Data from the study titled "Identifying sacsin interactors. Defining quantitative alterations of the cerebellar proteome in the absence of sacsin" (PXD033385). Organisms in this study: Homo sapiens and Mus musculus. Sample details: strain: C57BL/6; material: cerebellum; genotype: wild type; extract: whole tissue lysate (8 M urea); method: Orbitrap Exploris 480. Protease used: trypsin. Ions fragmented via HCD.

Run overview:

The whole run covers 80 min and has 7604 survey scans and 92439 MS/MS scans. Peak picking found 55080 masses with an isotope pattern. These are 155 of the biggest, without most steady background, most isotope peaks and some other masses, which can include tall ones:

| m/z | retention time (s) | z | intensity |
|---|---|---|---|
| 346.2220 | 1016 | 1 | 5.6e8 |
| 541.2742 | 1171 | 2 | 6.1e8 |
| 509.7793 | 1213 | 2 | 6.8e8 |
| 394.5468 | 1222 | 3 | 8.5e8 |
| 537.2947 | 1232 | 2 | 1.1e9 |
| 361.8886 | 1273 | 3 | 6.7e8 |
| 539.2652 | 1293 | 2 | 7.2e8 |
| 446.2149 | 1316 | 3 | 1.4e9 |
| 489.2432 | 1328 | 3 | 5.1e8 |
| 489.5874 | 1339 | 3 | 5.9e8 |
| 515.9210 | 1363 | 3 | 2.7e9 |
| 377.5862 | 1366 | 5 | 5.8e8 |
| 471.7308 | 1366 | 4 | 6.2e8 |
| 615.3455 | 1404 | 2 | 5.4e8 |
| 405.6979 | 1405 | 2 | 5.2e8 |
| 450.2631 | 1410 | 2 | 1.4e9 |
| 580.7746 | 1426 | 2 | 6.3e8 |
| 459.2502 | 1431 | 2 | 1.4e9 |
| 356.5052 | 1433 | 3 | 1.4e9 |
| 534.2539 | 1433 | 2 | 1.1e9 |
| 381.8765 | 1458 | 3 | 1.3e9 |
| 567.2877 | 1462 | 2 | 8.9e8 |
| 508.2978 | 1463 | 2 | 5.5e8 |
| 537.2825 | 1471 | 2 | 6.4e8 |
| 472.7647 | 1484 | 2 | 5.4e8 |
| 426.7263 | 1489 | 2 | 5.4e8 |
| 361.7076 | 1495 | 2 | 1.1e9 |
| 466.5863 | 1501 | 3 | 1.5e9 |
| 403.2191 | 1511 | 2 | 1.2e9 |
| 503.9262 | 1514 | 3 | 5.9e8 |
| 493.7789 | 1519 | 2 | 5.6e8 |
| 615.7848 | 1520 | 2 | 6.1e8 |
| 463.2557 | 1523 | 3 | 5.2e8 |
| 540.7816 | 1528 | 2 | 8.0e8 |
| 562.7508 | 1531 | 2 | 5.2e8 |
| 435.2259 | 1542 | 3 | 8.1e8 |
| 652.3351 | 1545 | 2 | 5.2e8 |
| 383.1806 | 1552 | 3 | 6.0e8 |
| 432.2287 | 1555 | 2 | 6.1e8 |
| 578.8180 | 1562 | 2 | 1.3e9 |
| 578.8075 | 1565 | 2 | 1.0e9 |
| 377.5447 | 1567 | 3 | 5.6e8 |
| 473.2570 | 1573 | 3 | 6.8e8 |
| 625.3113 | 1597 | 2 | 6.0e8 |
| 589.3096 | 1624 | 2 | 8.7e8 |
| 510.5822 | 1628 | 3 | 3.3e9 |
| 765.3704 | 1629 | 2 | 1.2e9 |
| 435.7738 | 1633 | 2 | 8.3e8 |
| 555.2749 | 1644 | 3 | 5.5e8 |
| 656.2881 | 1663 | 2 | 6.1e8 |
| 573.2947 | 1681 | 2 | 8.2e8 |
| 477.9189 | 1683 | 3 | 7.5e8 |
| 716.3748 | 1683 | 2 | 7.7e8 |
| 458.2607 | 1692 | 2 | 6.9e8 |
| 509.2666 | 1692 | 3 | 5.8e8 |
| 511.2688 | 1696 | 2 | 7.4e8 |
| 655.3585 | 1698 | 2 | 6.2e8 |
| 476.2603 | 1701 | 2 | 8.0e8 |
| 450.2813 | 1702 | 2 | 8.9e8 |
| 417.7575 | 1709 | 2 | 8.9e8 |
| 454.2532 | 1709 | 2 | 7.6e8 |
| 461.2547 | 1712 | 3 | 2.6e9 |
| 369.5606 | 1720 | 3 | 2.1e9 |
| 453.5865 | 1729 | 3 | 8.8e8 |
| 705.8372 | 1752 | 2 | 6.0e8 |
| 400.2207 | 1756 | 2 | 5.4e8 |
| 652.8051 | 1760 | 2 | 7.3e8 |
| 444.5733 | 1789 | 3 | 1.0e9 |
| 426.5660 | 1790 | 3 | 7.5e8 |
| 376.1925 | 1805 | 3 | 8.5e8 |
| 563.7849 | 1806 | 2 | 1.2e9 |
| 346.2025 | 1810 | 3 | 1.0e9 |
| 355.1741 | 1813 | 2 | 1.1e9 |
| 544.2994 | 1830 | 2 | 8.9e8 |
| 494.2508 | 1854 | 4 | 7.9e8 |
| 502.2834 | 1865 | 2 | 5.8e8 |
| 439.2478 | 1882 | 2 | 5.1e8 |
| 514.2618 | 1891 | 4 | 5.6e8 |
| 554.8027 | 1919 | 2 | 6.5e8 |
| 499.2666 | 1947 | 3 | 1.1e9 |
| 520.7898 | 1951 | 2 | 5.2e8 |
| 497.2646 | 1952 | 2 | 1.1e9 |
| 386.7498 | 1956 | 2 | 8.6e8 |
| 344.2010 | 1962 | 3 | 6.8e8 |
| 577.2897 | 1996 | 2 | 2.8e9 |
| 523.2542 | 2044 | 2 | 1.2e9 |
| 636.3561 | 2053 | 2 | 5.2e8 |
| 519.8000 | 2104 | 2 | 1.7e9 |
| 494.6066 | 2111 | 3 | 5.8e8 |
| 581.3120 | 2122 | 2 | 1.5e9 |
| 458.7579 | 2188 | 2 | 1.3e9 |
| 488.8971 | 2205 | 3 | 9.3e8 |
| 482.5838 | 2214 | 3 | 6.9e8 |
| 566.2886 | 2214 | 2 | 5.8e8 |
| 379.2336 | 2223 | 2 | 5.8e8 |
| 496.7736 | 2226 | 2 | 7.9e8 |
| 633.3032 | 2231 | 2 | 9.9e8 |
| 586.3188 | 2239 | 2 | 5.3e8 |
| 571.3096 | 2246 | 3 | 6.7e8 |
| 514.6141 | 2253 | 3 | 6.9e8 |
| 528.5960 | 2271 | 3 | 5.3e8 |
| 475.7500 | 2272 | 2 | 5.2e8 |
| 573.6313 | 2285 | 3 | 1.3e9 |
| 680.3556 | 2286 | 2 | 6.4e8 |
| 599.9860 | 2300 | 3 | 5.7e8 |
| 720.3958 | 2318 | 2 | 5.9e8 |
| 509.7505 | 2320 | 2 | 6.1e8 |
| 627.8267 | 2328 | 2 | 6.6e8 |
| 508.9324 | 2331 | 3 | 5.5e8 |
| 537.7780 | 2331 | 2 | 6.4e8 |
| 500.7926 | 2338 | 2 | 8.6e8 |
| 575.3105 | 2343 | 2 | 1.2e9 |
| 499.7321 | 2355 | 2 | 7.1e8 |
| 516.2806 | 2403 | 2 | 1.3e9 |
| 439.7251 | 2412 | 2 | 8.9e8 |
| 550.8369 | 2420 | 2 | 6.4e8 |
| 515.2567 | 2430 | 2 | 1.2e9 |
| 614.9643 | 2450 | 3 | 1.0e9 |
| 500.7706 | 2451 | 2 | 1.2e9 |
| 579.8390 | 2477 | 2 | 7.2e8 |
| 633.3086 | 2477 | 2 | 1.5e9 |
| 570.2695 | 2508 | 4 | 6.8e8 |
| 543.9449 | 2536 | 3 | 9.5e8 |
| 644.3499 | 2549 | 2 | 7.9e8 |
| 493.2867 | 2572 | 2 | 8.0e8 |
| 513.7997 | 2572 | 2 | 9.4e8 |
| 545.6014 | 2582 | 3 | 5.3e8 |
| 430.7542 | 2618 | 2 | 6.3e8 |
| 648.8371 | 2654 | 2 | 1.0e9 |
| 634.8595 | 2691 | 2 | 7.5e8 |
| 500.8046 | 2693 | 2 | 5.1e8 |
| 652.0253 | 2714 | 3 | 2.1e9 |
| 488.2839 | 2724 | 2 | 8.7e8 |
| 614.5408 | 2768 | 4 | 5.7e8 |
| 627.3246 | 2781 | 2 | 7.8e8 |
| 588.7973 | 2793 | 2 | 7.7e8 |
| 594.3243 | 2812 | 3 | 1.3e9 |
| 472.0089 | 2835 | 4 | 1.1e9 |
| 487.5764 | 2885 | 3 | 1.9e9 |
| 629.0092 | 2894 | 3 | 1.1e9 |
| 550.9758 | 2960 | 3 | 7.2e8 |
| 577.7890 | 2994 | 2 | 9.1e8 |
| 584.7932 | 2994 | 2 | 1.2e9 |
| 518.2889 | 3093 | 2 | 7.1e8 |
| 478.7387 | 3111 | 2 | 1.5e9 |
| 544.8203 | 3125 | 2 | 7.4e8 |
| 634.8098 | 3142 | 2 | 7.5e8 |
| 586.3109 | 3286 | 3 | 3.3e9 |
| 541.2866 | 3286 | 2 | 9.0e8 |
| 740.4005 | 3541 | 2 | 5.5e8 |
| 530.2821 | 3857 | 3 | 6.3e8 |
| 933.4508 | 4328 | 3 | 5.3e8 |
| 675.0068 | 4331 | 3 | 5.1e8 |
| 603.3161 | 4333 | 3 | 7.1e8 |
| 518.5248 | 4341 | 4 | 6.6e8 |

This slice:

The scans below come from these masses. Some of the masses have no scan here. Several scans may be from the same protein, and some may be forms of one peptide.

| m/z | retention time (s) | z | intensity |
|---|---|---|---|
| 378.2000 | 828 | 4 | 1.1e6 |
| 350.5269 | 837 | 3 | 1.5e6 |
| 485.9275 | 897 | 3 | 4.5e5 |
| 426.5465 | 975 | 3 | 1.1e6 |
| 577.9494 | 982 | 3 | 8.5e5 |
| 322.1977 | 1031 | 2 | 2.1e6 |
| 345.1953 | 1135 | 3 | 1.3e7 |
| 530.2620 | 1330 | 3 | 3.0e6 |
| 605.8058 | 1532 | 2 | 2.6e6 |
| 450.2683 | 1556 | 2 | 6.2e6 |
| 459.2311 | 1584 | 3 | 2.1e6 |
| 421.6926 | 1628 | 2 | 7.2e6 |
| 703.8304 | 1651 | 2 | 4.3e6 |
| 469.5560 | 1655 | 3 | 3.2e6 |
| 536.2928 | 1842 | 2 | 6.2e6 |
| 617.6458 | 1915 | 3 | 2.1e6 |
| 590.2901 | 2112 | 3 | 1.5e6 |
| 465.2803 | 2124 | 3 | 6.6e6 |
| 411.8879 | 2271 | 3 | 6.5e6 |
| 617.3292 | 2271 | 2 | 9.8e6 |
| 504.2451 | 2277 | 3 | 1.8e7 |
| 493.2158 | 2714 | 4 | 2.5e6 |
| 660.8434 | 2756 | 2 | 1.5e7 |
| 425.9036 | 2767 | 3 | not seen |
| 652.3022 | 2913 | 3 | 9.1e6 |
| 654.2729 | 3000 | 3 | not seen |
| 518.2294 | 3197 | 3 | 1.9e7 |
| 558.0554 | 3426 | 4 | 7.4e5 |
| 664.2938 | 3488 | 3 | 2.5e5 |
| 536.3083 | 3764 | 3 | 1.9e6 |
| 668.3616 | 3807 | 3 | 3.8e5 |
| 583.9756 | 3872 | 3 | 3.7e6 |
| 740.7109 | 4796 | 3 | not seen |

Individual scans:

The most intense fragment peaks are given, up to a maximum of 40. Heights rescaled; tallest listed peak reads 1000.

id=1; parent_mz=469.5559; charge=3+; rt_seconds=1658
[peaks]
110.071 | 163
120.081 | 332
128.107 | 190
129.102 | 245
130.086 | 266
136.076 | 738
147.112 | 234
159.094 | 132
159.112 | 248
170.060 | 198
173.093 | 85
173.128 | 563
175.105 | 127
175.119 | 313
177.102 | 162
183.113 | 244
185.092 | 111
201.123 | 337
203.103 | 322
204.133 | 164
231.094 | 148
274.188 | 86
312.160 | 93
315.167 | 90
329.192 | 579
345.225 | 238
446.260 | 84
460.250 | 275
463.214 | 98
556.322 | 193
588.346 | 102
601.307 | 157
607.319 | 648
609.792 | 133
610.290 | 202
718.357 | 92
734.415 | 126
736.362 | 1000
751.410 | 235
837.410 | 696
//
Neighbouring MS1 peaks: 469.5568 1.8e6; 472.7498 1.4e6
Annotation: immonium Y (136.076) | y3+ (329.192) | y1+ (175.119) | y5+ (556.322) | y3-NH3+ (312.160)
Potential peptides:
#1 QAEETYENIPGR (prob. 90%)
Source protein: Importin-5 (Ipo5, Q8BKC5)

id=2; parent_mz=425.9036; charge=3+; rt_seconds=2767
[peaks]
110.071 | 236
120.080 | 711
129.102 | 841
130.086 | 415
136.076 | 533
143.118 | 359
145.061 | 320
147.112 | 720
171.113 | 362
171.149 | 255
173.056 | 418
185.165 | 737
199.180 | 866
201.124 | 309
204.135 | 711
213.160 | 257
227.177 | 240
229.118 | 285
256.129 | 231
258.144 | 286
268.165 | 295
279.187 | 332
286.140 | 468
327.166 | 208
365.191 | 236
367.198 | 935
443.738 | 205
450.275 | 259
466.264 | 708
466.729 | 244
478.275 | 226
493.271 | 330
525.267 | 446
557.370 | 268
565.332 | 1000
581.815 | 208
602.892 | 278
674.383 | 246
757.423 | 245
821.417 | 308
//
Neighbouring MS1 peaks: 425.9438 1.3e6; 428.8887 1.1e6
Annotation: a2+ (199.180) | y1-H2O+ (129.102) | y1+ (147.112) | y8++ (525.267) | y1-NH3+ (130.086) | y8-CH4SO++ (493.271) | y6+ (821.417) | y2-H2O+ (258.144) | y5+ (674.383) | y6-CH4SO+ (757.423) | y7-H2O++ (466.729) | b2+ (227.177) | y9++ (581.815)
Potential peptides:
#1 LIVEM(+15.99)LEREK (prob. 99%)
Source protein: Microtubule-actin cross-linking factor 1, isoforms 1/2/3/4 (Macf1, Q9QXZ0)

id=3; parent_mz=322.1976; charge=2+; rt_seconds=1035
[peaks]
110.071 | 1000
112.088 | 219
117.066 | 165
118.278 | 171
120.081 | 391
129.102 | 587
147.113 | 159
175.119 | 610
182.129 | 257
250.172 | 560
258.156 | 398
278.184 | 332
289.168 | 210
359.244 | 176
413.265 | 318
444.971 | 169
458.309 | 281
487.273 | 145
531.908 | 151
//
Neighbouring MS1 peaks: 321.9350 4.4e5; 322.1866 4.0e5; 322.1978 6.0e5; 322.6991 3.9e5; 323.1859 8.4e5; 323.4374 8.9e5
Annotation: none
Potential peptides: no reliable match

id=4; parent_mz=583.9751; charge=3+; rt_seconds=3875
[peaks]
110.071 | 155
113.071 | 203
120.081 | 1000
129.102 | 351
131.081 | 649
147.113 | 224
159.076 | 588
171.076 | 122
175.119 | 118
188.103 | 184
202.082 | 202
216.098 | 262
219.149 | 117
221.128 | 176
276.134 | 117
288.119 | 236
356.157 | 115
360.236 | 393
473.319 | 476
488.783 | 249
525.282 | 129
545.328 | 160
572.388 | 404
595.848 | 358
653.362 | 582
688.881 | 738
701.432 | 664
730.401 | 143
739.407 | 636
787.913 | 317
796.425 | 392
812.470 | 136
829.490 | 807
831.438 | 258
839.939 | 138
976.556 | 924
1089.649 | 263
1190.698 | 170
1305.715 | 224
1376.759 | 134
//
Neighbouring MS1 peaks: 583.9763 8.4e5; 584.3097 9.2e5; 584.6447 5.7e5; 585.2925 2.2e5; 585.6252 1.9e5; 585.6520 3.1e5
Annotation: immonium F (120.081) | y8+ (976.556) | y7+ (829.490) | y12++ (688.881) | y6+ (701.432) | a2+ (131.081) | y13++ (739.407) | b2+ (159.076) | y11++ (653.362) | y4+ (473.319) | y5+ (572.388) | y3+ (360.236) | y14++ (796.425) | y10++ (595.848) | y1-H2O+ (129.102) | y14-NH3++ (787.913) | y9+ (1089.649) | int(NT) (216.098) | y8++ (488.783) | int(TAD) (288.119) | y1+ (147.113) | y11+ (1305.715) | int(SN) (202.082) | int(NT-CO) (188.103) | y10+ (1190.698) | y9++ (545.328) | y13-H2O++ (730.401) | y15++ (839.939) | y7-NH3+ (812.470) | y12+ (1376.759) | int(FQ) (276.134) | b4-H2O+ (356.157)
Potential peptides:
#1 ASNTADTLFQEVLGRK (prob. 99%)
Source protein: Exocyst complex component 2 (Exoc2, Q9D4H1)

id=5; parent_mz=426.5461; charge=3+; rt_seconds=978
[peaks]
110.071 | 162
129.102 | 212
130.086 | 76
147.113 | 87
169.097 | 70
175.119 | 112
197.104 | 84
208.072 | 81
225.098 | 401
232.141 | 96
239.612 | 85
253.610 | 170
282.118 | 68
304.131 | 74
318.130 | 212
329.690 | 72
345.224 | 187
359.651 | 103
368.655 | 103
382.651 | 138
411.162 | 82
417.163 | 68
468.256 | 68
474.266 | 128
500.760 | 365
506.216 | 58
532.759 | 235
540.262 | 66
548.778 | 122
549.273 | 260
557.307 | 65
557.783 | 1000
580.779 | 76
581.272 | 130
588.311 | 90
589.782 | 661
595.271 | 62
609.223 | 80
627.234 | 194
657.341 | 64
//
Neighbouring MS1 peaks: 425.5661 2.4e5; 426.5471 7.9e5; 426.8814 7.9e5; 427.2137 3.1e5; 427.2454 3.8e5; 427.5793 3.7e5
Annotation: y10-CH4SO++ (557.783) | y10++ (589.782) | y9-CH4SO++ (500.760) | y9++ (532.759) | y3+ (345.224) | y10-NH3++ (581.272) | y4+ (474.266) | y1+ (175.119) | y2+ (232.141) | y10-H2O++ (580.779) | y5-CH4SO+ (557.307)
Potential peptides:
#1 VNSRAEM(+15.99)EIGR (prob. 99%)
Source protein: Neuronal membrane glycoprotein M6-b (Gpm6b, P35803)

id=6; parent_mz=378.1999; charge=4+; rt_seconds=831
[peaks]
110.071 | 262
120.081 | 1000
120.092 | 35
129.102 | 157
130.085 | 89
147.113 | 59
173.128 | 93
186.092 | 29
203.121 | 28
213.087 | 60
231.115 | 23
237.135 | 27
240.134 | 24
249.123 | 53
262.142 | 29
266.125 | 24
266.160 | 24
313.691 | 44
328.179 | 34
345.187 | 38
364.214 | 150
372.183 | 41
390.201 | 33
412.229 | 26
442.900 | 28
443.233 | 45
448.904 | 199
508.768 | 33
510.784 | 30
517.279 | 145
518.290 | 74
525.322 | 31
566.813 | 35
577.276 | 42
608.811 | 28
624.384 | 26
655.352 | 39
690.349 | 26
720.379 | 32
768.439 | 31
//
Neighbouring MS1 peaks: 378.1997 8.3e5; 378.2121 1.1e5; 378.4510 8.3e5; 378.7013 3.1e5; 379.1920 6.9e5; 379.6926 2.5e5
Annotation: immonium F (120.081) | immonium H (110.071) | y1-H2O+ (129.102) | y8++ (517.279) | y1-NH3+ (130.085) | y4+ (518.290) | y1+ (147.113) | a2+ (249.123) | y3-H2O+ (372.183) | y5+ (655.352) | y8+++ (345.187) | y9++ (566.813) | y5++ (328.179) | y3+ (390.201) | y8-NH3++ (508.768) | y6+ (768.439) | y2+ (262.142) | int(VH) (237.135) | int(HK) (266.160) | int(HQ) (266.125)
Potential peptides:
#1 FETVHQIHKQDK (prob. 98%)
Source protein: 55 kDa erythrocyte membrane protein (Mpp1, P70290)

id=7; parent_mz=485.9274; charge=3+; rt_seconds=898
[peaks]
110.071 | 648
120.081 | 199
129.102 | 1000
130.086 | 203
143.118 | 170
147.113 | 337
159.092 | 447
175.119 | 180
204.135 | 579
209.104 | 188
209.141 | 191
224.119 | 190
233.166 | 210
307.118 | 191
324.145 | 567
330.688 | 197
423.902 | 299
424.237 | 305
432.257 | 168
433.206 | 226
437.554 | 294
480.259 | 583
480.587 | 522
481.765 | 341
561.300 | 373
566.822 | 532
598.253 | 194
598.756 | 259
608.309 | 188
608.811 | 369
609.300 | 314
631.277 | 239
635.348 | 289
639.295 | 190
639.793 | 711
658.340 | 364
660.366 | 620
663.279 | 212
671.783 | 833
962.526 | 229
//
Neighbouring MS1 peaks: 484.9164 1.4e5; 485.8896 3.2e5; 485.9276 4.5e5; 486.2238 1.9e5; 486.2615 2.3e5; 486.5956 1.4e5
Annotation: y1-H2O+ (129.102) | immonium H (110.071) | y5+ (660.366) | p-NH3+++ (480.259) | b2+ (324.145) | y10++ (566.822) | immonium W (159.092) | y4+ (561.300) | y8++ (481.765) | y1+ (147.113) | y11+++ M+1 (424.237) | y11+++ (423.902) | y11++ (635.348) | y8+ (962.526) | y1-NH3+ (130.086) | y5++ (330.688) | y3+ (432.257)
Potential peptides:
#1 WHAVSSKVEERK (prob. 99%)
Source protein: Microtubule-actin cross-linking factor 1, isoforms 1/2/3/4 (Macf1, Q9QXZ0)

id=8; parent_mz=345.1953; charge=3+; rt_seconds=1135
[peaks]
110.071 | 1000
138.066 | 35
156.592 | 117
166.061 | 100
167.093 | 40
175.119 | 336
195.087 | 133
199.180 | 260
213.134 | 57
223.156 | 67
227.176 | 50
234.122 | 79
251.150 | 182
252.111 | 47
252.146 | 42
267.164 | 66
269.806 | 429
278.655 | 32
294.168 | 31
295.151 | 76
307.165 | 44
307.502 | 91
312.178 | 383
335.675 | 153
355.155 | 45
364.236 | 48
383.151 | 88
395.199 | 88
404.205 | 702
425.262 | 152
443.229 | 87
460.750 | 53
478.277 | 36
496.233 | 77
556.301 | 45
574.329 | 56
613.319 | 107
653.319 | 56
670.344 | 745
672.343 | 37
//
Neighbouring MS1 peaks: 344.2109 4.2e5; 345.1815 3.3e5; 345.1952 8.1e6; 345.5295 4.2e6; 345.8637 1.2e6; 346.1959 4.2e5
Annotation: immonium H (110.071) | y6+ (670.344) | y7++ (404.205) | y7+++ (269.806) | y2+ (312.178) | y1+ (175.119) | a2+ (199.180) | int(LH) (251.150) | y6++ (335.675) | y3+ (425.262) | int(HG) (195.087) | y2++ (156.592) | y5+ (613.319) | y8+++ (307.502) | int(HGGM) (383.151) | y2-NH3+ (295.151) | int(LH-CO) (223.156) | y3++ (213.134) | y6-NH3+ (653.319) | y8++ (460.750) | b2+ (227.176) | b3+ (364.236) | int(HGG) (252.111) | y4+ (556.301) | y5++ (307.165) | int(HG-CO) (167.093) | b5+ (478.277) | y4++ (278.655) | y2-H2O+ (294.168)
Potential peptides:
#1 ILHGGMIHR (prob. 99%)
Source protein: 55 kDa erythrocyte membrane protein (Mpp1, P70290)

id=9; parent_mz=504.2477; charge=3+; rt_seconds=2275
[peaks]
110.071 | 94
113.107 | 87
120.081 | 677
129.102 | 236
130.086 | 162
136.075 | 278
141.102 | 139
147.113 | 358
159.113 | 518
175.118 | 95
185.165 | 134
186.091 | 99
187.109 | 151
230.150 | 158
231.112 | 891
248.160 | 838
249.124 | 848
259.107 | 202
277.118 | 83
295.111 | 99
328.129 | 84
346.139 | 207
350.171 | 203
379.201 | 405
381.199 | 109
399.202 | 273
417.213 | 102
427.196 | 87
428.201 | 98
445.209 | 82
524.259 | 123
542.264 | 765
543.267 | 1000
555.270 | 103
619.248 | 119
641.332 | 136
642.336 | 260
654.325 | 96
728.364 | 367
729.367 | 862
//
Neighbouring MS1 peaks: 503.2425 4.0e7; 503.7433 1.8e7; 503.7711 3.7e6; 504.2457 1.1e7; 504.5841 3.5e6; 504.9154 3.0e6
Annotation: immonium Y (136.075) | b5+ (619.248) | y6-H2O++ (381.199) | y1+ (175.118)
Potential peptides:
#1 RM(+15.99)EDALDNYVIR (prob. 55%)
#2 TKENKEEAAEYAK (prob. 5%)
More than one peptide fits the precursor and some of the fragments.
Source protein: Propionyl-CoA carboxylase alpha chain, mitochondrial (Pcca, Q91ZA3), if the peptide is right
Likely also present: EFSVYMTK/2 at m/z 502.74, with y1+ (147.113) | y2+ (248.160) | b2+ (277.118) | y3+ (379.201) | y4+ (542.264) | y5+ (641.332) | y6+ (728.364)

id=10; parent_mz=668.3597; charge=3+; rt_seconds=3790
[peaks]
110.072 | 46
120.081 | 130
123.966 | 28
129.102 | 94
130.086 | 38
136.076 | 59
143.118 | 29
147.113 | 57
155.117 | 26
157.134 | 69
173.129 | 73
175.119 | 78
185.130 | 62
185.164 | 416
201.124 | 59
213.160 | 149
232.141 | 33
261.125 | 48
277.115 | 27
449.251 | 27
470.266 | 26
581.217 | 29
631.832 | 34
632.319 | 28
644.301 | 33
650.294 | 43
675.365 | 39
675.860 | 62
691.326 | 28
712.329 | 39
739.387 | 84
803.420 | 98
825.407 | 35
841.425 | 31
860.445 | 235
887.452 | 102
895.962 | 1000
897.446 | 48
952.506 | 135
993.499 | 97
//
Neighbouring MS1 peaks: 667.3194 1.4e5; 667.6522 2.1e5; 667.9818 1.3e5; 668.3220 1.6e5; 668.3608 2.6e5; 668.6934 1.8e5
Annotation: y15++ (895.962) | a2+ (185.164) | y14++ (860.445) | b2+ (213.160) | y16++ (952.506) | immonium F (120.081) | y15-NH3++ (887.452) | y13++ (803.420) | y8+ (993.499) | y12++ (739.387) | y1+ (175.119) | int(IA-CO) (157.134) | int(IA) (185.130) | y11++ M+1 (675.860) | y5+ (712.329) | y11++ (675.365) | y6+ (825.407) | b8++ (449.251)
Potential peptides:
#1 VIANQQSRLPALQMFMR (prob. 99%)
Source protein: 55 kDa erythrocyte membrane protein (Mpp1, P70290)

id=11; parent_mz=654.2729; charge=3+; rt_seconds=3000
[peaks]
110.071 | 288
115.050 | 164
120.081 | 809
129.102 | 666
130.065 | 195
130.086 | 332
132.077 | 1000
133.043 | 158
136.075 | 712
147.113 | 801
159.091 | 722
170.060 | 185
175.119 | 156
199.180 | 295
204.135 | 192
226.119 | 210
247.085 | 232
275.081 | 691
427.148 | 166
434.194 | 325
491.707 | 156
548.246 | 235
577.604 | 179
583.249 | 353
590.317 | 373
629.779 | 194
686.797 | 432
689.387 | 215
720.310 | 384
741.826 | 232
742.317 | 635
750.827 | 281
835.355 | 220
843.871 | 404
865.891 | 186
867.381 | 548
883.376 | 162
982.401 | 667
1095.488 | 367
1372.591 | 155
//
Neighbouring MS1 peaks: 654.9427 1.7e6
Annotation: immonium F (120.081) | y1+ (147.113) | immonium W (159.091) | immonium Y (136.075) | b2+ (275.081) | y7+ (982.401) | y1-H2O+ (129.102) | y11-NH3++ (742.317) | y6+ (867.381) | y10++ (686.797) | y12++ (843.871) | y5+ (720.310) | y8+ (1095.488) | y4+ (583.249) | y1-NH3+ (130.086) | y6++ (434.194) | immonium H (110.071) | y11++ (750.827) | y8++ (548.246) | a2+ (247.085) | y11-H2O++ (741.826) | y12-NH3++ (835.355) | y9++ (629.779) | y3+ (427.148) | immonium C(cam) (133.043) | y7++ (491.707) | y10+ (1372.591)
Potential peptides:
#1 NC(+57.02)WQNYLDFHRC(+47.98)EK (prob. 85%)
Source protein: Cytochrome c oxidase subunit 6B1 (Cox6b1, P56391)

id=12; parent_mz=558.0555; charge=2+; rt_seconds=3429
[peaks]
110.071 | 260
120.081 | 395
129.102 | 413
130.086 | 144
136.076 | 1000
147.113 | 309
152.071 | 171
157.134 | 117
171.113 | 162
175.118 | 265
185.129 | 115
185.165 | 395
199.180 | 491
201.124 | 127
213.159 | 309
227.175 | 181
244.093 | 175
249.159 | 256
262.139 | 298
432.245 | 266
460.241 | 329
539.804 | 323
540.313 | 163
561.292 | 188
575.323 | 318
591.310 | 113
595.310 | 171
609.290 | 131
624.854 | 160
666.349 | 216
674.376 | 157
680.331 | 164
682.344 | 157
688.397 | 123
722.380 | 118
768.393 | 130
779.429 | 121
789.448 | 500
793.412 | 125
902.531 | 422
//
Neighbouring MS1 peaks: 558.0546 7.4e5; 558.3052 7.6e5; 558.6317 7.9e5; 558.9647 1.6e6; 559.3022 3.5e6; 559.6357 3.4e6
Annotation: none
Potential peptides: no peptide assigned

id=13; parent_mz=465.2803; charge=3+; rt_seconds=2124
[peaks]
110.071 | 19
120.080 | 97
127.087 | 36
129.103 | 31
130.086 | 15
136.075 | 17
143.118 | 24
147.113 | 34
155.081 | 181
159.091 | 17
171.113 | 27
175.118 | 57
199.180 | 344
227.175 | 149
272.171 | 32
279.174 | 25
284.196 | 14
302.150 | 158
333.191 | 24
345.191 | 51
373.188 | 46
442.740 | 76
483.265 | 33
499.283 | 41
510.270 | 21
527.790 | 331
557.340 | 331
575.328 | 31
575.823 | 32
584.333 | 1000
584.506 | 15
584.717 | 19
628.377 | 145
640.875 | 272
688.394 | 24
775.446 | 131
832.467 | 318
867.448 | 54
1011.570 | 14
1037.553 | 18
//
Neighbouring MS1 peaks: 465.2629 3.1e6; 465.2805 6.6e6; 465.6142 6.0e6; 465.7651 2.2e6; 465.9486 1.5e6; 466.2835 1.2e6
Annotation: y11++ (584.333) | a2+ (199.180) | y10++ (527.790) | y12++ (640.875) | b2+ (227.175) | y8++ (442.740) | y1+ (175.118) | y8-NH3+ (867.448) | y9++ (499.283) | y4+ (483.265) | y11-NH3++ (575.823) | y2+ (272.171) | y11-H2O++ (575.328) | int(LG) (171.113) | int(LG-CO) (143.118) | y10-NH3+ (1037.553) | int(LLG) (284.196)
Potential peptides:
#1 ILLGLGTSRPNPR (prob. 99%)
Source protein: Isoform E of Tuberin (Tsc2, Q61037-6) (or a close relative)

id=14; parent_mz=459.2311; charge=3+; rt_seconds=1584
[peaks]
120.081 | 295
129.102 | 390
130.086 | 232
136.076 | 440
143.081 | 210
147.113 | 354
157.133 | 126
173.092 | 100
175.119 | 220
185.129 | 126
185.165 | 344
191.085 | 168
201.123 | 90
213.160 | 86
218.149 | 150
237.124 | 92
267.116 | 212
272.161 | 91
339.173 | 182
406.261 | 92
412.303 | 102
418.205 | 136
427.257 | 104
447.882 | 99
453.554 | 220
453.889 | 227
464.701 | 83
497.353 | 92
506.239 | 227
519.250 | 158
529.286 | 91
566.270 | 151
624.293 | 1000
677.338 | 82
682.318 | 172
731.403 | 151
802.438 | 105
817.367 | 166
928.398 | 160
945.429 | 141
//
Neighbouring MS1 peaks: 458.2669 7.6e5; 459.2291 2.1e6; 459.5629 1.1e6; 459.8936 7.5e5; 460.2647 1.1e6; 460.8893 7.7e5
Annotation: y9++ (624.293) | immonium Y (136.076) | immonium F (120.081) | p-NH3+++ M+1 (453.889) | y1+ (175.119) | p-NH3+++ (453.554) | b5-NH3++ (339.173) | y5+ (682.318) | y4+ (519.250) | int(FRFD) (566.270) | y3+ (418.205) | b5-NH3+ (677.338)
Potential peptides:
#1 KFRFDYTNER (prob. 99%)
Source protein: DNA-directed RNA polymerase II subunit RPB1 (Polr2a, P08775)

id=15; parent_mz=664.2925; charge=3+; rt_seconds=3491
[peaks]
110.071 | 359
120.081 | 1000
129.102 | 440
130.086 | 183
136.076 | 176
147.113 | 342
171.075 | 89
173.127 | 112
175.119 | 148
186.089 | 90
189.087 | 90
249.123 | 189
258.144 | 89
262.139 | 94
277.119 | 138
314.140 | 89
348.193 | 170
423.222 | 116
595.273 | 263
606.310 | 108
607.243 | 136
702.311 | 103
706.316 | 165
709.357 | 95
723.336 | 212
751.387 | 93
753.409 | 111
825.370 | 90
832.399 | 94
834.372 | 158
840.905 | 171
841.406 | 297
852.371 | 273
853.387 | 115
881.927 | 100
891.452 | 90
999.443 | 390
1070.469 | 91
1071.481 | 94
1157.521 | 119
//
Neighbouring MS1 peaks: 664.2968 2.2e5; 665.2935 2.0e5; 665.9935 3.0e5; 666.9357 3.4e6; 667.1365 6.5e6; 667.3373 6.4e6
Annotation: immonium F (120.081) | y1-H2O+ (129.102) | y8+ (999.443) | y1+ (147.113) | y7+ (852.371) | y5+ (595.273) | y6+ (723.336) | a2+ (249.123) | y1-NH3+ (130.086) | y6-NH3+ (706.316) | b7+ (834.372) | b2+ (277.119) | b5+ (607.243) | y10+ (1157.521) | y3+ (423.222) | b6-H2O+ (702.311) | y9+ M+1 (1071.481) | y9+ (1070.469) | int(QG) (186.089) | y2-H2O+ (258.144)
Potential peptides:
#1 EFTDNINSAFEQGDFEK (prob. 99%)
Source protein: Iron-sulfur cluster co-chaperone protein HscB (Hscb, Q8K3A0)

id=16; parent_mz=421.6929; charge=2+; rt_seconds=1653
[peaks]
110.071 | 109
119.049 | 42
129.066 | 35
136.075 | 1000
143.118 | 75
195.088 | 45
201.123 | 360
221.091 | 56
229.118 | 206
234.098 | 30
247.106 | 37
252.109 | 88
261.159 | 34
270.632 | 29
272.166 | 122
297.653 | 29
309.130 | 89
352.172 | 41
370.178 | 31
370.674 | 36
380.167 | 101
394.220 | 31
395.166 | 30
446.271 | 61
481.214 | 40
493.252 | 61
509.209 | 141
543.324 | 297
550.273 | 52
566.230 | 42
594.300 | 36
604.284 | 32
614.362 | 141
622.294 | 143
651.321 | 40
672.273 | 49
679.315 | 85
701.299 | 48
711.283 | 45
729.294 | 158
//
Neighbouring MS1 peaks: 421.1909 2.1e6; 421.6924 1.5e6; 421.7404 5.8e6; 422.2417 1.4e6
Annotation: immonium Y (136.075) | y5+ (622.294) | y6+ (679.315) | y4+ (493.252) | b2+ (221.091) | y5-H2O+ (604.284)
Potential peptides:
#1 YGENFGR (prob. 50%)
Source protein: Zinc finger with KRAB and SCAN domains 2 (Zkscan2, G3X952), if the peptide is right

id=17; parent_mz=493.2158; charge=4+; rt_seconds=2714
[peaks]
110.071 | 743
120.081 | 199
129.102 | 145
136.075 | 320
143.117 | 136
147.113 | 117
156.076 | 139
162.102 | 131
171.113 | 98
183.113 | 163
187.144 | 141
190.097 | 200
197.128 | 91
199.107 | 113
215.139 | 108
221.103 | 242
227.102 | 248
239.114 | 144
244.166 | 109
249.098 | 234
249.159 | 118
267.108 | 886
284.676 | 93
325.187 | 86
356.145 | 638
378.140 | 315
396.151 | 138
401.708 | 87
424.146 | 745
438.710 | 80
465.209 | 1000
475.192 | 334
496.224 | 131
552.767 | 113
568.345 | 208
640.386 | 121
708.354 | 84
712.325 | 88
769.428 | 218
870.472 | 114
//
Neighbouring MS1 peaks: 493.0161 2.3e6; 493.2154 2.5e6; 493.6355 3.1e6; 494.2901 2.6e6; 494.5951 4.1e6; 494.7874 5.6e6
Against scan 11, the neutral mass is about 9.04 Da heavier. Recurring here: that scan's y1+. Moved by the same mass, divided by the ion's charge: scan 11's y6++ to 438.710, y7++ to 496.224, y8++ to 552.767.
Annotation: immonium H (110.071) | immonium Y (136.075) | immonium F (120.081) | y1-H2O+ (129.102) | y7++ (496.224) | y1+ (147.113) | y8++ (552.767) | y5-NH3+ (712.325) | y6++ (438.710)
Potential peptides:
#1 NC(+57.02)WQNYLDFHRC(+57.02)EK (prob. 90%)
Source protein: Cytochrome c oxidase subunit 6B1 (Cox6b1, P56391)

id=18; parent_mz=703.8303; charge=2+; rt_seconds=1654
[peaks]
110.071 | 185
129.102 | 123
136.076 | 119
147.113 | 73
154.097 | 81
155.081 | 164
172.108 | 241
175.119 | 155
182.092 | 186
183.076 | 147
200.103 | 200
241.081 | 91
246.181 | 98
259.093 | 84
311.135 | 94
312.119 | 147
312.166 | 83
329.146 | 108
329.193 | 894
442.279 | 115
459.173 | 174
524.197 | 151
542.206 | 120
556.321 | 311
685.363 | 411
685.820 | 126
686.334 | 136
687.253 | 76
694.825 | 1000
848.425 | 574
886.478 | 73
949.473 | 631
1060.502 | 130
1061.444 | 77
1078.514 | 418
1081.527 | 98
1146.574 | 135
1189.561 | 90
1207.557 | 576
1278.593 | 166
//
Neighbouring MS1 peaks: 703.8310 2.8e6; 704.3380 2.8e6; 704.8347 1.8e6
The same neutral mass as scan 1, in a different charge state and at about the same time. Shared peaks include that scan's y1+, y3+ and y5+.
Annotation: p-H2O++ (694.825) | y3+ (329.193) | y8+ (949.473) | y10+ (1207.557) | y7+ (848.425) | y9+ (1078.514) | y6+ (685.363) | y5+ (556.321) | a2+ (172.108) | b2+ (200.103) | b2-H2O+ (182.092) | y11+ (1278.593) | int(PG) (155.081) | y1+ (175.119) | b3-NH3+ (312.119) | b2-NH3+ (183.076) | y9-H2O+ (1060.502) | b5-NH3+ (542.206) | immonium Y (136.076) | y4+ (442.279) | b3+ (329.146) | b3-H2O+ (311.135) | int(EE-H2O) (241.081) | int(EE) (259.093) | y3-NH3+ (312.166) | b9-NH3+ (1061.444)
Potential peptides:
#1 QAEETYENIPGR (prob. 99%)
Source protein: Importin-5 (Ipo5, Q8BKC5)

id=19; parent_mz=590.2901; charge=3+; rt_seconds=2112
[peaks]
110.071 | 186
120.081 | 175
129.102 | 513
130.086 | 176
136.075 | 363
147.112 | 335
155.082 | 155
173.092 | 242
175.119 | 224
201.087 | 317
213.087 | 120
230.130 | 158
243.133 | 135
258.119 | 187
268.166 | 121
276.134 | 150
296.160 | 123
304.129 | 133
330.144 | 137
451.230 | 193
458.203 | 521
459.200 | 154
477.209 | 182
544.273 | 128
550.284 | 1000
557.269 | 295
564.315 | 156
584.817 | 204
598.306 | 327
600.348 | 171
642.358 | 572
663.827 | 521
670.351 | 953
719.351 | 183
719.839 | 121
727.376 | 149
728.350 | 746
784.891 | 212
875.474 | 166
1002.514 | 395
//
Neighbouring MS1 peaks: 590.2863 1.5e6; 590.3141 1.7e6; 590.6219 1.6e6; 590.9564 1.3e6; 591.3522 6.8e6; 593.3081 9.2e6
Annotation: y12++ (728.350) | y11++ (663.827) | y1-H2O+ (129.102) | immonium Y (136.075) | y1+ (147.112) | y10++ (598.306) | b2+ (201.087) | a2+ (173.092) | y13++ (784.891) | y1-NH3+ (130.086) | b3-H2O+ (296.160) | y12-NH3++ (719.839)
Potential peptides:
#1 EAIEMASRVEQSYQK (prob. 90%)
Source protein: Microtubule-actin cross-linking factor 1, isoforms 1/2/3/4 (Macf1, Q9QXZ0)

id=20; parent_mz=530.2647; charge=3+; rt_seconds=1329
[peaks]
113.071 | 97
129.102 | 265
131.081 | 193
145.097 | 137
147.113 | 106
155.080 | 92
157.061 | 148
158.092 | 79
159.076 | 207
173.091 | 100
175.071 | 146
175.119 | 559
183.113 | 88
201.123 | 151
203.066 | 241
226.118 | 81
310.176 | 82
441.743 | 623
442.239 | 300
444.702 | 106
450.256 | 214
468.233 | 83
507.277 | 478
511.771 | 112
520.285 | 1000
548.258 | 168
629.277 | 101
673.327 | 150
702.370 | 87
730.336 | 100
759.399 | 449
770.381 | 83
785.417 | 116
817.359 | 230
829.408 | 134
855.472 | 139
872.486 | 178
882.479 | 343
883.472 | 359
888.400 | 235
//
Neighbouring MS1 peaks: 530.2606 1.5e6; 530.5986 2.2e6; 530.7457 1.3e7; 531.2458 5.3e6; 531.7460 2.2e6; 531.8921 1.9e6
Annotation: y8+ (759.399) | y1-H2O+ (129.102) | b2+ (203.066) | y9+ (872.486) | a2+ (175.071) | y1+ (147.113) | y7+ (702.370)
Potential peptides:
#1 SDANTDLIGGSPKGEK (prob. 90%)
Source protein: Monocarboxylate transporter 1 (Slc16a1, P53986)

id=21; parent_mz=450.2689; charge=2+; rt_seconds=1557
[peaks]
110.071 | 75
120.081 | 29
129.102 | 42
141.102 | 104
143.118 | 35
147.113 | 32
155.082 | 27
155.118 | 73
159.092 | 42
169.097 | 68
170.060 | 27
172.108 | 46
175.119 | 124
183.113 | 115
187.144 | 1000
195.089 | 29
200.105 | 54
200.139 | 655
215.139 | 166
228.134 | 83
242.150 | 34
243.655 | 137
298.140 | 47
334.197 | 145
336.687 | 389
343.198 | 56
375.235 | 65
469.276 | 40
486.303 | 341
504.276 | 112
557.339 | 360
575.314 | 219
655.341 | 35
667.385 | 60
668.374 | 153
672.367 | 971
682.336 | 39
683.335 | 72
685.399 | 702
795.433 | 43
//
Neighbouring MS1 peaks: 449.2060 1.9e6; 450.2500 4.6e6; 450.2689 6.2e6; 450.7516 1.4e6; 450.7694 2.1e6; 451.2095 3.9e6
Annotation: a2+ (187.144) | y6+ (685.399) | y5+ (557.339) | y4+ (486.303) | b2+ (215.139) | y6-NH3+ (668.374) | y6-H2O++ (334.197) | y4++ (243.655) | y1+ (175.119) | int(AP-CO) (141.102) | int(AP) (169.097) | y6-H2O+ (667.385) | b3+ (343.198) | int(QA) (200.105) | int(QA-CO) (172.108) | y4-NH3+ (469.276) | int(LQ) (242.150)
Potential peptides:
#1 TLQAPLTR (prob. 98%)
Source protein: Iron-sulfur cluster co-chaperone protein HscB (Hscb, Q8K3A0)
Likely also present: NLPAEISR/2 at m/z 450.25, with b2+ (228.134) | y3+ (375.235) | y4+ (504.276) | y5+ (575.314) | y6+ (672.367)

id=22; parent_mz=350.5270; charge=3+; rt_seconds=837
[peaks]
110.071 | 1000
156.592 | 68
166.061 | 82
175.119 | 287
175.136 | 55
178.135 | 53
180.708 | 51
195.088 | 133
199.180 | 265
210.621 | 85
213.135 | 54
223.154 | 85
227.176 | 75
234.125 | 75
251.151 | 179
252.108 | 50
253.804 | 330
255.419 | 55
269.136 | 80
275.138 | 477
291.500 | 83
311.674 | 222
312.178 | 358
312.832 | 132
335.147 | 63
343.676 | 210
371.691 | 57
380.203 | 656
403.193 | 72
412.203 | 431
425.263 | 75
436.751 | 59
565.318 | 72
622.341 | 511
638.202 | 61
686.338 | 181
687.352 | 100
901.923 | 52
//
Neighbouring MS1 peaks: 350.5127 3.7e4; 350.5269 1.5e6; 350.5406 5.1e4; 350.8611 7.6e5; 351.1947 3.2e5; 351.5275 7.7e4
Against scan 8, this peptide measures about 16.00 Da heavier. The peaks in common include scan 8's b2+, y1+, y2+, y2++, y3+ and y3++. Shifted by that mass, divided by the ion's charge: that scan's y6+ to 686.338, y6++ to 343.676, y7++ to 412.203, y7+++ to 275.138, y8+++ to 312.832.
Annotation: immonium H (110.071) | y7-CH4SO++ (380.203) | y6-CH4SO+ (622.341) | y7+++ (275.138) | y7++ (412.203) | y2+ (312.178) | y1+ (175.119) | a2+ (199.180) | y6-CH4SO++ (311.674) | y6++ (343.676) | y6+ (686.338) | int(LH) (251.151) | int(HG) (195.088) | y8+++ (312.832) | int(LH-CO) (223.154) | b2+ (227.176) | y3+ (425.263) | y5-CH4SO+ (565.318) | y2++ (156.592) | y3++ (213.135) | int(HGG) (252.108)
Potential peptides:
#1 ILHGGM(+15.99)IHR (prob. 99%)
Source protein: 55 kDa erythrocyte membrane protein (Mpp1, P70290)

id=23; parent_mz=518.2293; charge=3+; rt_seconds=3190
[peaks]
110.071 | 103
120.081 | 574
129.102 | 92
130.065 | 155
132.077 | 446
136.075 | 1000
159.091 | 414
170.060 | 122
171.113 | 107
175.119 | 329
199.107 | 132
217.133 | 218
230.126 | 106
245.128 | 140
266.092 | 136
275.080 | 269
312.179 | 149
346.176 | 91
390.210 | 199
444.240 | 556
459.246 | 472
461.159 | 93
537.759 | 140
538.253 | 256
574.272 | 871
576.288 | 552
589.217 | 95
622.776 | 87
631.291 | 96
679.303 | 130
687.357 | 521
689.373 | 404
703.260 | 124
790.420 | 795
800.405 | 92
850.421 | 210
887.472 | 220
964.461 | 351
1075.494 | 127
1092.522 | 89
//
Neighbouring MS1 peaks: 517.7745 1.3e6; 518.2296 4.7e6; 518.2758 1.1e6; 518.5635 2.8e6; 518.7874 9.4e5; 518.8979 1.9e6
Against scan 11, the neutral mass is about 408.13 Da lighter. Recurring here: scan 11's b2+. Moved by the same mass, divided by the ion's charge: that scan's y4+ to 175.119 (y1+ here), y5+ to 312.179 (y2+ here), y6+ to 459.246 (y3+ here), y6++ to 230.126 (y3++ here), y7+ to 574.272 (y4+ here).
Annotation: immonium Y (136.075) | y4+ (574.272) | immonium F (120.081) | y5+ (687.357) | y3+ (459.246) | immonium W (159.091) | y7+ (964.461) | y1+ (175.119) | b2+ (275.080) | y8-NH3++ (538.253) | y6+ (850.421) | y2+ (312.179) | y8-H2O++ (537.759) | y8-NH3+ (1075.494) | b5+ (703.260) | y3++ (230.126) | immonium H (110.071) | y9-NH3++ (631.291) | b4+ (589.217) | b3+ (461.159) | y8+ (1092.522)
Potential peptides:
#1 NC(+57.02)WQNYLDFHR (prob. 99%)
Source protein: Cytochrome c oxidase subunit 6B1 (Cox6b1, P56391)

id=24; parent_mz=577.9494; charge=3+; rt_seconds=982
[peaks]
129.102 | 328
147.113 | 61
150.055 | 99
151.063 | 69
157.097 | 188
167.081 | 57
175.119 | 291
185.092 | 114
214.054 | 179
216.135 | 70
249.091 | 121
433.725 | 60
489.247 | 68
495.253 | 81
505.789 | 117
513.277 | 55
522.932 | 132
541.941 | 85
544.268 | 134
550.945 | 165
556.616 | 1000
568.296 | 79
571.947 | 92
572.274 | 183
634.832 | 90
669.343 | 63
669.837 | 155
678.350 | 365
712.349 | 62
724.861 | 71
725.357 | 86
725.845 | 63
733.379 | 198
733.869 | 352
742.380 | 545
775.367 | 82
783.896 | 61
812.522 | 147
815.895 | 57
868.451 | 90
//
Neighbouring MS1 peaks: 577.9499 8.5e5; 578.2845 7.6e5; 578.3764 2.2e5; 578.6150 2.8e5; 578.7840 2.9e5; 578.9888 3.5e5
Annotation: p-CH4SO+++ (556.616) | y11++ (742.380) | y10++ (678.350) | y11-NH3++ (733.869) | y1+ (175.119) | y11-H2O++ (733.379) | p-NH3+++ (572.274) | y10-NH3++ (669.837) | y12+++ (544.268) | b2+ (249.091) | y7++ (505.789) | b2-CH4SO+ (185.092) | p-H2O+++ (571.947) | y9++ (634.832) | y11+++ (495.253) | y10-H2O++ (669.343) | y12-CH4SO++ (783.896) | y12++ (815.895)
Potential peptides:
#1 TM(+15.99)QSEETRVWHRR (prob. 99%)
Source protein: Calcium/calmodulin-dependent protein kinase type II subunit delta (Camk2d, Q6PHZ2)

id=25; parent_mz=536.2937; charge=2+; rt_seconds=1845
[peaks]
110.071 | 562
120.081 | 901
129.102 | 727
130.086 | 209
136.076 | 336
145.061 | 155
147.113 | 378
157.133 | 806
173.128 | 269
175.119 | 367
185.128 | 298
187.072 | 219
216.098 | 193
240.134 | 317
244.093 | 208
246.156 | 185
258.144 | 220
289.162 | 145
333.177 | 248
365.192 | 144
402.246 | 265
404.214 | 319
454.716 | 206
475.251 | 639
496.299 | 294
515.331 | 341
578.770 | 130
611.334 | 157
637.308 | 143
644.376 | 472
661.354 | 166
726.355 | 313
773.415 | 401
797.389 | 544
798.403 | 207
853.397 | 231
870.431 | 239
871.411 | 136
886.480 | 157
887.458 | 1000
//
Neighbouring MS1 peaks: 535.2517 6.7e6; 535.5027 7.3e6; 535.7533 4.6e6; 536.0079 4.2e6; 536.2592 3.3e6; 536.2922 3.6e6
Annotation: y7+ (887.458) | a2+ (157.133) | y5+ (644.376) | y6+ (773.415) | y1+ (175.119) | y4+ (515.331) | b2+ (185.128) | y3+ (402.246) | y7-NH3+ (870.431) | y2+ (289.162)
Potential peptides:
#1 ALNEEIINR (prob. 99%)
Source protein: Microtubule-actin cross-linking factor 1, isoforms 1/2/3/4 (Macf1, Q9QXZ0)

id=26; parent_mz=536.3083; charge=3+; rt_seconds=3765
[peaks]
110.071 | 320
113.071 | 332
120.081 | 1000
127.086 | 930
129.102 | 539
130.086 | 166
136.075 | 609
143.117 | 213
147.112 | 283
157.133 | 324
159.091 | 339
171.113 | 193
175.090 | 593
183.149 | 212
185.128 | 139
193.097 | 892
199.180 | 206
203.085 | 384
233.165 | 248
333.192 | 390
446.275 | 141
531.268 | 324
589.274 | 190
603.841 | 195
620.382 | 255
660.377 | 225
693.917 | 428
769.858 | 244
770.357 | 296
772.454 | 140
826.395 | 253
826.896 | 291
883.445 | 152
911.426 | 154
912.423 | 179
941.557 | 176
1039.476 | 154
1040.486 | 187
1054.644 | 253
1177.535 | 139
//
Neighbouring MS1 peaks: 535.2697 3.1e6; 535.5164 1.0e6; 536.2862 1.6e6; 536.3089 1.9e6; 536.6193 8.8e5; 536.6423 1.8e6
Annotation: immonium F (120.081) | a2+ (193.097) | immonium Y (136.075) | y1-H2O+ (129.102) | y11++ (693.917) | y2+ (333.192) | immonium W (159.091) | y1+ (147.112) | y10++ (620.382) | y1-NH3+ (130.086) | y3+ (446.275)
Potential peptides:
#1 GYFTLRQPVVLWK (prob. 90%)
Source protein: General transcription factor 3C polypeptide 4 (Gtf3c4, Q8BMQ2)

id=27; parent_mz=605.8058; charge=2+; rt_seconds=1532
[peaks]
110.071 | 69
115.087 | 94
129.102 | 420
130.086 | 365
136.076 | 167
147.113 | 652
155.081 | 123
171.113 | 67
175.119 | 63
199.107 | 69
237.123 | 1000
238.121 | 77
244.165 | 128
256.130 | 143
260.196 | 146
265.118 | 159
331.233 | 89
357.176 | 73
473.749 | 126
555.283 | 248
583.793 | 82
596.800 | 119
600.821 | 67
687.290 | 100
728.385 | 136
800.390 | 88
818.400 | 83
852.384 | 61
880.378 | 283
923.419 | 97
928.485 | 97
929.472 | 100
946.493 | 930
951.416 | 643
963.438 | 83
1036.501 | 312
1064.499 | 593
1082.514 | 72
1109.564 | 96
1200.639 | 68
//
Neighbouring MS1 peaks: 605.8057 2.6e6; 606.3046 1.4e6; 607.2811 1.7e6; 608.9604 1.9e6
Annotation: a2+ (237.123) | y9+ (946.493) | y1+ (147.113) | b9+ (951.416) | b10+ (1064.499) | y1-H2O+ (129.102) | y1-NH3+ (130.086) | a10+ (1036.501) | b8+ (880.378) | y10++ (555.283) | immonium Y (136.076) | b2+ (265.118) | y2+ (260.196) | y9++ (473.749) | p-H2O++ (596.800) | y9-NH3+ (929.472) | y9-H2O+ (928.485) | a9+ (923.419) | y10+ (1109.564) | y3+ (331.233) | a8+ (852.384)
Potential peptides:
#1 TYGSDRAEALK (prob. 99%)
Source protein: Propionyl-CoA carboxylase alpha chain, mitochondrial (Pcca, Q91ZA3)

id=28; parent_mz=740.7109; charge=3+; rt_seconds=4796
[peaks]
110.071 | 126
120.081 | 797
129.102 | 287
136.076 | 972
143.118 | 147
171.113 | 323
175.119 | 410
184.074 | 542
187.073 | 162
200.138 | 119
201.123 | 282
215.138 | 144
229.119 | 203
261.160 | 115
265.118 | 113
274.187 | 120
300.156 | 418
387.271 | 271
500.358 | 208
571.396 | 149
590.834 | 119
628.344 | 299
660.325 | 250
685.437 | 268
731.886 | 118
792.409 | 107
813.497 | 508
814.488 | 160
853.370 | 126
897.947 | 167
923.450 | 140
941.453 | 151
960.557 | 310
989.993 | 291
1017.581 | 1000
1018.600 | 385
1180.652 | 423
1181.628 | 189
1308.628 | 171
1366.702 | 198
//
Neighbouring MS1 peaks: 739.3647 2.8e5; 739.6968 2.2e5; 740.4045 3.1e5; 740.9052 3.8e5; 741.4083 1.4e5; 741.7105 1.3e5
Annotation: none
Potential peptides: unassigned
A peptide near this m/z would explain some peaks: LGEYGFQNAILVR/2 at m/z 740.40, with b2+ (171.113) | y1+ (175.119) | y2+ (274.187) | b3+ (300.156) | y3+ (387.271) | y4+ (500.358) | y5+ (571.396) | y6+ (685.437) | y7+ (813.497) | y8+ (960.557) | y9+ (1017.581) | y10+ (1180.652) | y12+ (1366.702)

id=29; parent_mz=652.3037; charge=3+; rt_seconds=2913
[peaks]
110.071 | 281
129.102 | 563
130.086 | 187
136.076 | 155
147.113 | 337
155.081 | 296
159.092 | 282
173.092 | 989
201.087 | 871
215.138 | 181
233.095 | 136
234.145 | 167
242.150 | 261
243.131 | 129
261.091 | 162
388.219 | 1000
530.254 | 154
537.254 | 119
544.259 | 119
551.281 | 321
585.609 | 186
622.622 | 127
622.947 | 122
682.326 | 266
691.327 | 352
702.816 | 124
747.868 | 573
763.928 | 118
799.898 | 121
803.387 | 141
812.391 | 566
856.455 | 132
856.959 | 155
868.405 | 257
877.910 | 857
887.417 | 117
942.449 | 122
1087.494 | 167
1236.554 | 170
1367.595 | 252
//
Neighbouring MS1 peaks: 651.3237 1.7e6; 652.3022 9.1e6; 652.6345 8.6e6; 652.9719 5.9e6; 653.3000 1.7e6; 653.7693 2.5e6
Annotation: y4+ (388.219) | a2+ (173.092) | b2+ (201.087) | y14++ (877.910) | y12++ (747.868) | y13++ (812.391) | y1-H2O+ (129.102) | y11++ (691.327) | y1+ (147.113) | y5+ (551.281) | int(PG) (155.081) | immonium W (159.092) | immonium H (110.071) | y6+ (682.326) | y7+ (868.405) | y1-NH3+ (130.086) | y14+++ (585.609) | b9+ (1087.494) | y2+ (234.145) | int(EM) (261.091) | immonium Y (136.076) | y13-H2O++ (803.387) | int(EM-CO) (233.095) | b11++ (702.816) | b9++ (544.259)
Potential peptides:
#1 AEMEIGRYHWMYPGSK (prob. 99%)
Source protein: Neuronal membrane glycoprotein M6-b (Gpm6b, P35803)

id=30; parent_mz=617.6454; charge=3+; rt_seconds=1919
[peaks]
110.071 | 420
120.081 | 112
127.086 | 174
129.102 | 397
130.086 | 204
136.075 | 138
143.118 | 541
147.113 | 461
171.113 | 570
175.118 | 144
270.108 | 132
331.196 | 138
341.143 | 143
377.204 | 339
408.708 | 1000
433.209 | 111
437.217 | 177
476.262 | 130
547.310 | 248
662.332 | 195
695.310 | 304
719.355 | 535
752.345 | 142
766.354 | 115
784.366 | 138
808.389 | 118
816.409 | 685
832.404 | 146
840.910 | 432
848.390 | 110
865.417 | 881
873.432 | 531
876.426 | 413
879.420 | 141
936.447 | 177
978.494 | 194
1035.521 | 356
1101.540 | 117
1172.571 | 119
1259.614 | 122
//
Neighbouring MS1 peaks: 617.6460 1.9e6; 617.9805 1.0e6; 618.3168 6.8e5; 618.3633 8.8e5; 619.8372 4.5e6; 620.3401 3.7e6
Annotation: y8++ (408.708) | b9+ (865.417) | y8+ (816.409) | b2+ (171.113) | a2+ (143.118) | y7+ (719.355) | y9+ (873.432) | y1+ (147.113) | y17++ (840.910) | immonium H (110.071) | y18++ (876.426) | y1-H2O+ (129.102) | b11+ (1035.521) | y3+ (377.204) | y5+ (547.310) | y1-NH3+ (130.086) | y6+ (662.332) | b10+ (978.494) | y9++ (437.217) | y17-NH3++ (832.404) | int(PGDA) (341.143) | y16++ (784.366) | int(PGD) (270.108) | y4+ (476.262) | y13+ (1259.614) | y12+ (1172.571) | y11+ (1101.540) | b9++ (433.209) | b9-NH3+ (848.390)
Potential peptides:
#1 VALGNHSADLGPGDAVTEK (prob. 99%)
Source protein: Lysosomal-trafficking regulator (Lyst, P97412)

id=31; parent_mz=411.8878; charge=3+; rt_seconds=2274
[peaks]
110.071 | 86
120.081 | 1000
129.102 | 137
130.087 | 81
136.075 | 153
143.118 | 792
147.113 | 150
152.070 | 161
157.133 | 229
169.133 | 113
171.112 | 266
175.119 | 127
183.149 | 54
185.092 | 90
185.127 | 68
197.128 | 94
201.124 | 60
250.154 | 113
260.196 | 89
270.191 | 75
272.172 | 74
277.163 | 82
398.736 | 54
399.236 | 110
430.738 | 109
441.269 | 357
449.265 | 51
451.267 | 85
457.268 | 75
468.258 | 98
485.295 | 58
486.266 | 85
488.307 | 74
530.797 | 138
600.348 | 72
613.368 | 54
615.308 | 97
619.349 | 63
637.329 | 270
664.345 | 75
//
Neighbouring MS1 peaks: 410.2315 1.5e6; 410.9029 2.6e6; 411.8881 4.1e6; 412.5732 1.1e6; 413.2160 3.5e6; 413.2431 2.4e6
Annotation: y1+ (147.113) | y1-H2O+ (129.102) | b3+ (399.236) | b4-H2O+ (468.258) | b5+ (615.308) | y2+ (260.196) | b4+ (486.266) | y1-NH3+ (130.087) | b2+ (270.191) | y4+ (488.307) | y5+ (619.349)
Potential peptides:
#1 RLESEMDILK (prob. 99%)
Source protein: RAB11-binding protein RELCH (Relch, Q148V7)

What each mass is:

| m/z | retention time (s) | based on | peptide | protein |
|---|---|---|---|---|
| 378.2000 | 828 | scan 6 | FETVHQIHKQDK | Mpp1 |
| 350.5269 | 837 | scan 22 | ILHGGM(+15.99)IHR | Mpp1 |
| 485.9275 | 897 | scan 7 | WHAVSSKVEERK | Macf1 |
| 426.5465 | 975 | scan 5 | VNSRAEM(+15.99)EIGR | Gpm6b |
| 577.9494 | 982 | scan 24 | TM(+15.99)QSEETRVWHRR | Camk2d |
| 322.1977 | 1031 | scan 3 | no label | - |
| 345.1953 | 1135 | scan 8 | ILHGGMIHR | Mpp1 |
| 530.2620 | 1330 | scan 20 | SDANTDLIGGSPKGEK | Slc16a1 |
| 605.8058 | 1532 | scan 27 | TYGSDRAEALK | Pcca |
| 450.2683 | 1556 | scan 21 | TLQAPLTR | Hscb |
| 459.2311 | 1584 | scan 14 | KFRFDYTNER | Polr2a |
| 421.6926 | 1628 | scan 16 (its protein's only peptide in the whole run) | YGENFGR (uncertain) | Zkscan2, if the peptide is right (rests on one peptide) |
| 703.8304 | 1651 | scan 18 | QAEETYENIPGR | Ipo5 |
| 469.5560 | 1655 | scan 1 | QAEETYENIPGR | Ipo5 |
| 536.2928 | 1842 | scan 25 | ALNEEIINR | Macf1 |
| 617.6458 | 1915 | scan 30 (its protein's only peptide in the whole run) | VALGNHSADLGPGDAVTEK | Lyst (rests on one peptide) |
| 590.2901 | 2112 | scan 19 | EAIEMASRVEQSYQK | Macf1 |
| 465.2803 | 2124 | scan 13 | ILLGLGTSRPNPR | Tsc2 (or a close relative) |
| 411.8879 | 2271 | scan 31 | RLESEMDILK | Relch |
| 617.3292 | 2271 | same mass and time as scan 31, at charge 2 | RLESEMDILK | Relch |
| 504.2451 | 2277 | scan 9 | RM(+15.99)EDALDNYVIR (uncertain) | Pcca, if the peptide is right |
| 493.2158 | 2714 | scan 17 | NC(+57.02)WQNYLDFHRC(+57.02)EK | Cox6b1 |
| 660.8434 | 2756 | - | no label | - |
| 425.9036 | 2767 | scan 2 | LIVEM(+15.99)LEREK | Macf1 |
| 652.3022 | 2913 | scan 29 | AEMEIGRYHWMYPGSK | Gpm6b |
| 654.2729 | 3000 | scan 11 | NC(+57.02)WQNYLDFHRC(+47.98)EK | Cox6b1 |
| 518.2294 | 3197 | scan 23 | NC(+57.02)WQNYLDFHR | Cox6b1 |
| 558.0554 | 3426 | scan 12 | no label | - |
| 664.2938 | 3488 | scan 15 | EFTDNINSAFEQGDFEK | Hscb |
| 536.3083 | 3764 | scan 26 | GYFTLRQPVVLWK | Gtf3c4 |
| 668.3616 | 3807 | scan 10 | VIANQQSRLPALQMFMR | Mpp1 |
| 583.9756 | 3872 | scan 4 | ASNTADTLFQEVLGRK | Exoc2 |
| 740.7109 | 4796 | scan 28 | no label | - |

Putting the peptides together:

- Scans 2, 7, 19 and 25: 4 peptides of Microtubule-actin cross-linking factor 1, isoforms 1/2/3/4 (Macf1, Q9QXZ0). These scans cover residues 408-417, 928-942, 5457-5465 and 6379-6390 of its 7354 residues.
- Scans 5 and 29: 2 peptides of Neuronal membrane glycoprotein M6-b (Gpm6b, P35803). These scans cover residues 21-40 of its 328 residues.
- Scans 6, 8, 10 and 22: 3 peptides of 55 kDa erythrocyte membrane protein (Mpp1, P70290). These scans cover residues 99-107, 148-164 and 363-374 of its 466 residues.
- Scans 11, 17 and 23: 2 peptides of Cytochrome c oxidase subunit 6B1 (Cox6b1, P56391). These scans cover residues 29-42 of its 86 residues.
- Scans 15 and 21: 2 peptides of Iron-sulfur cluster co-chaperone protein HscB (Hscb, Q8K3A0). These scans cover residues 129-136 and 193-209 of its 234 residues.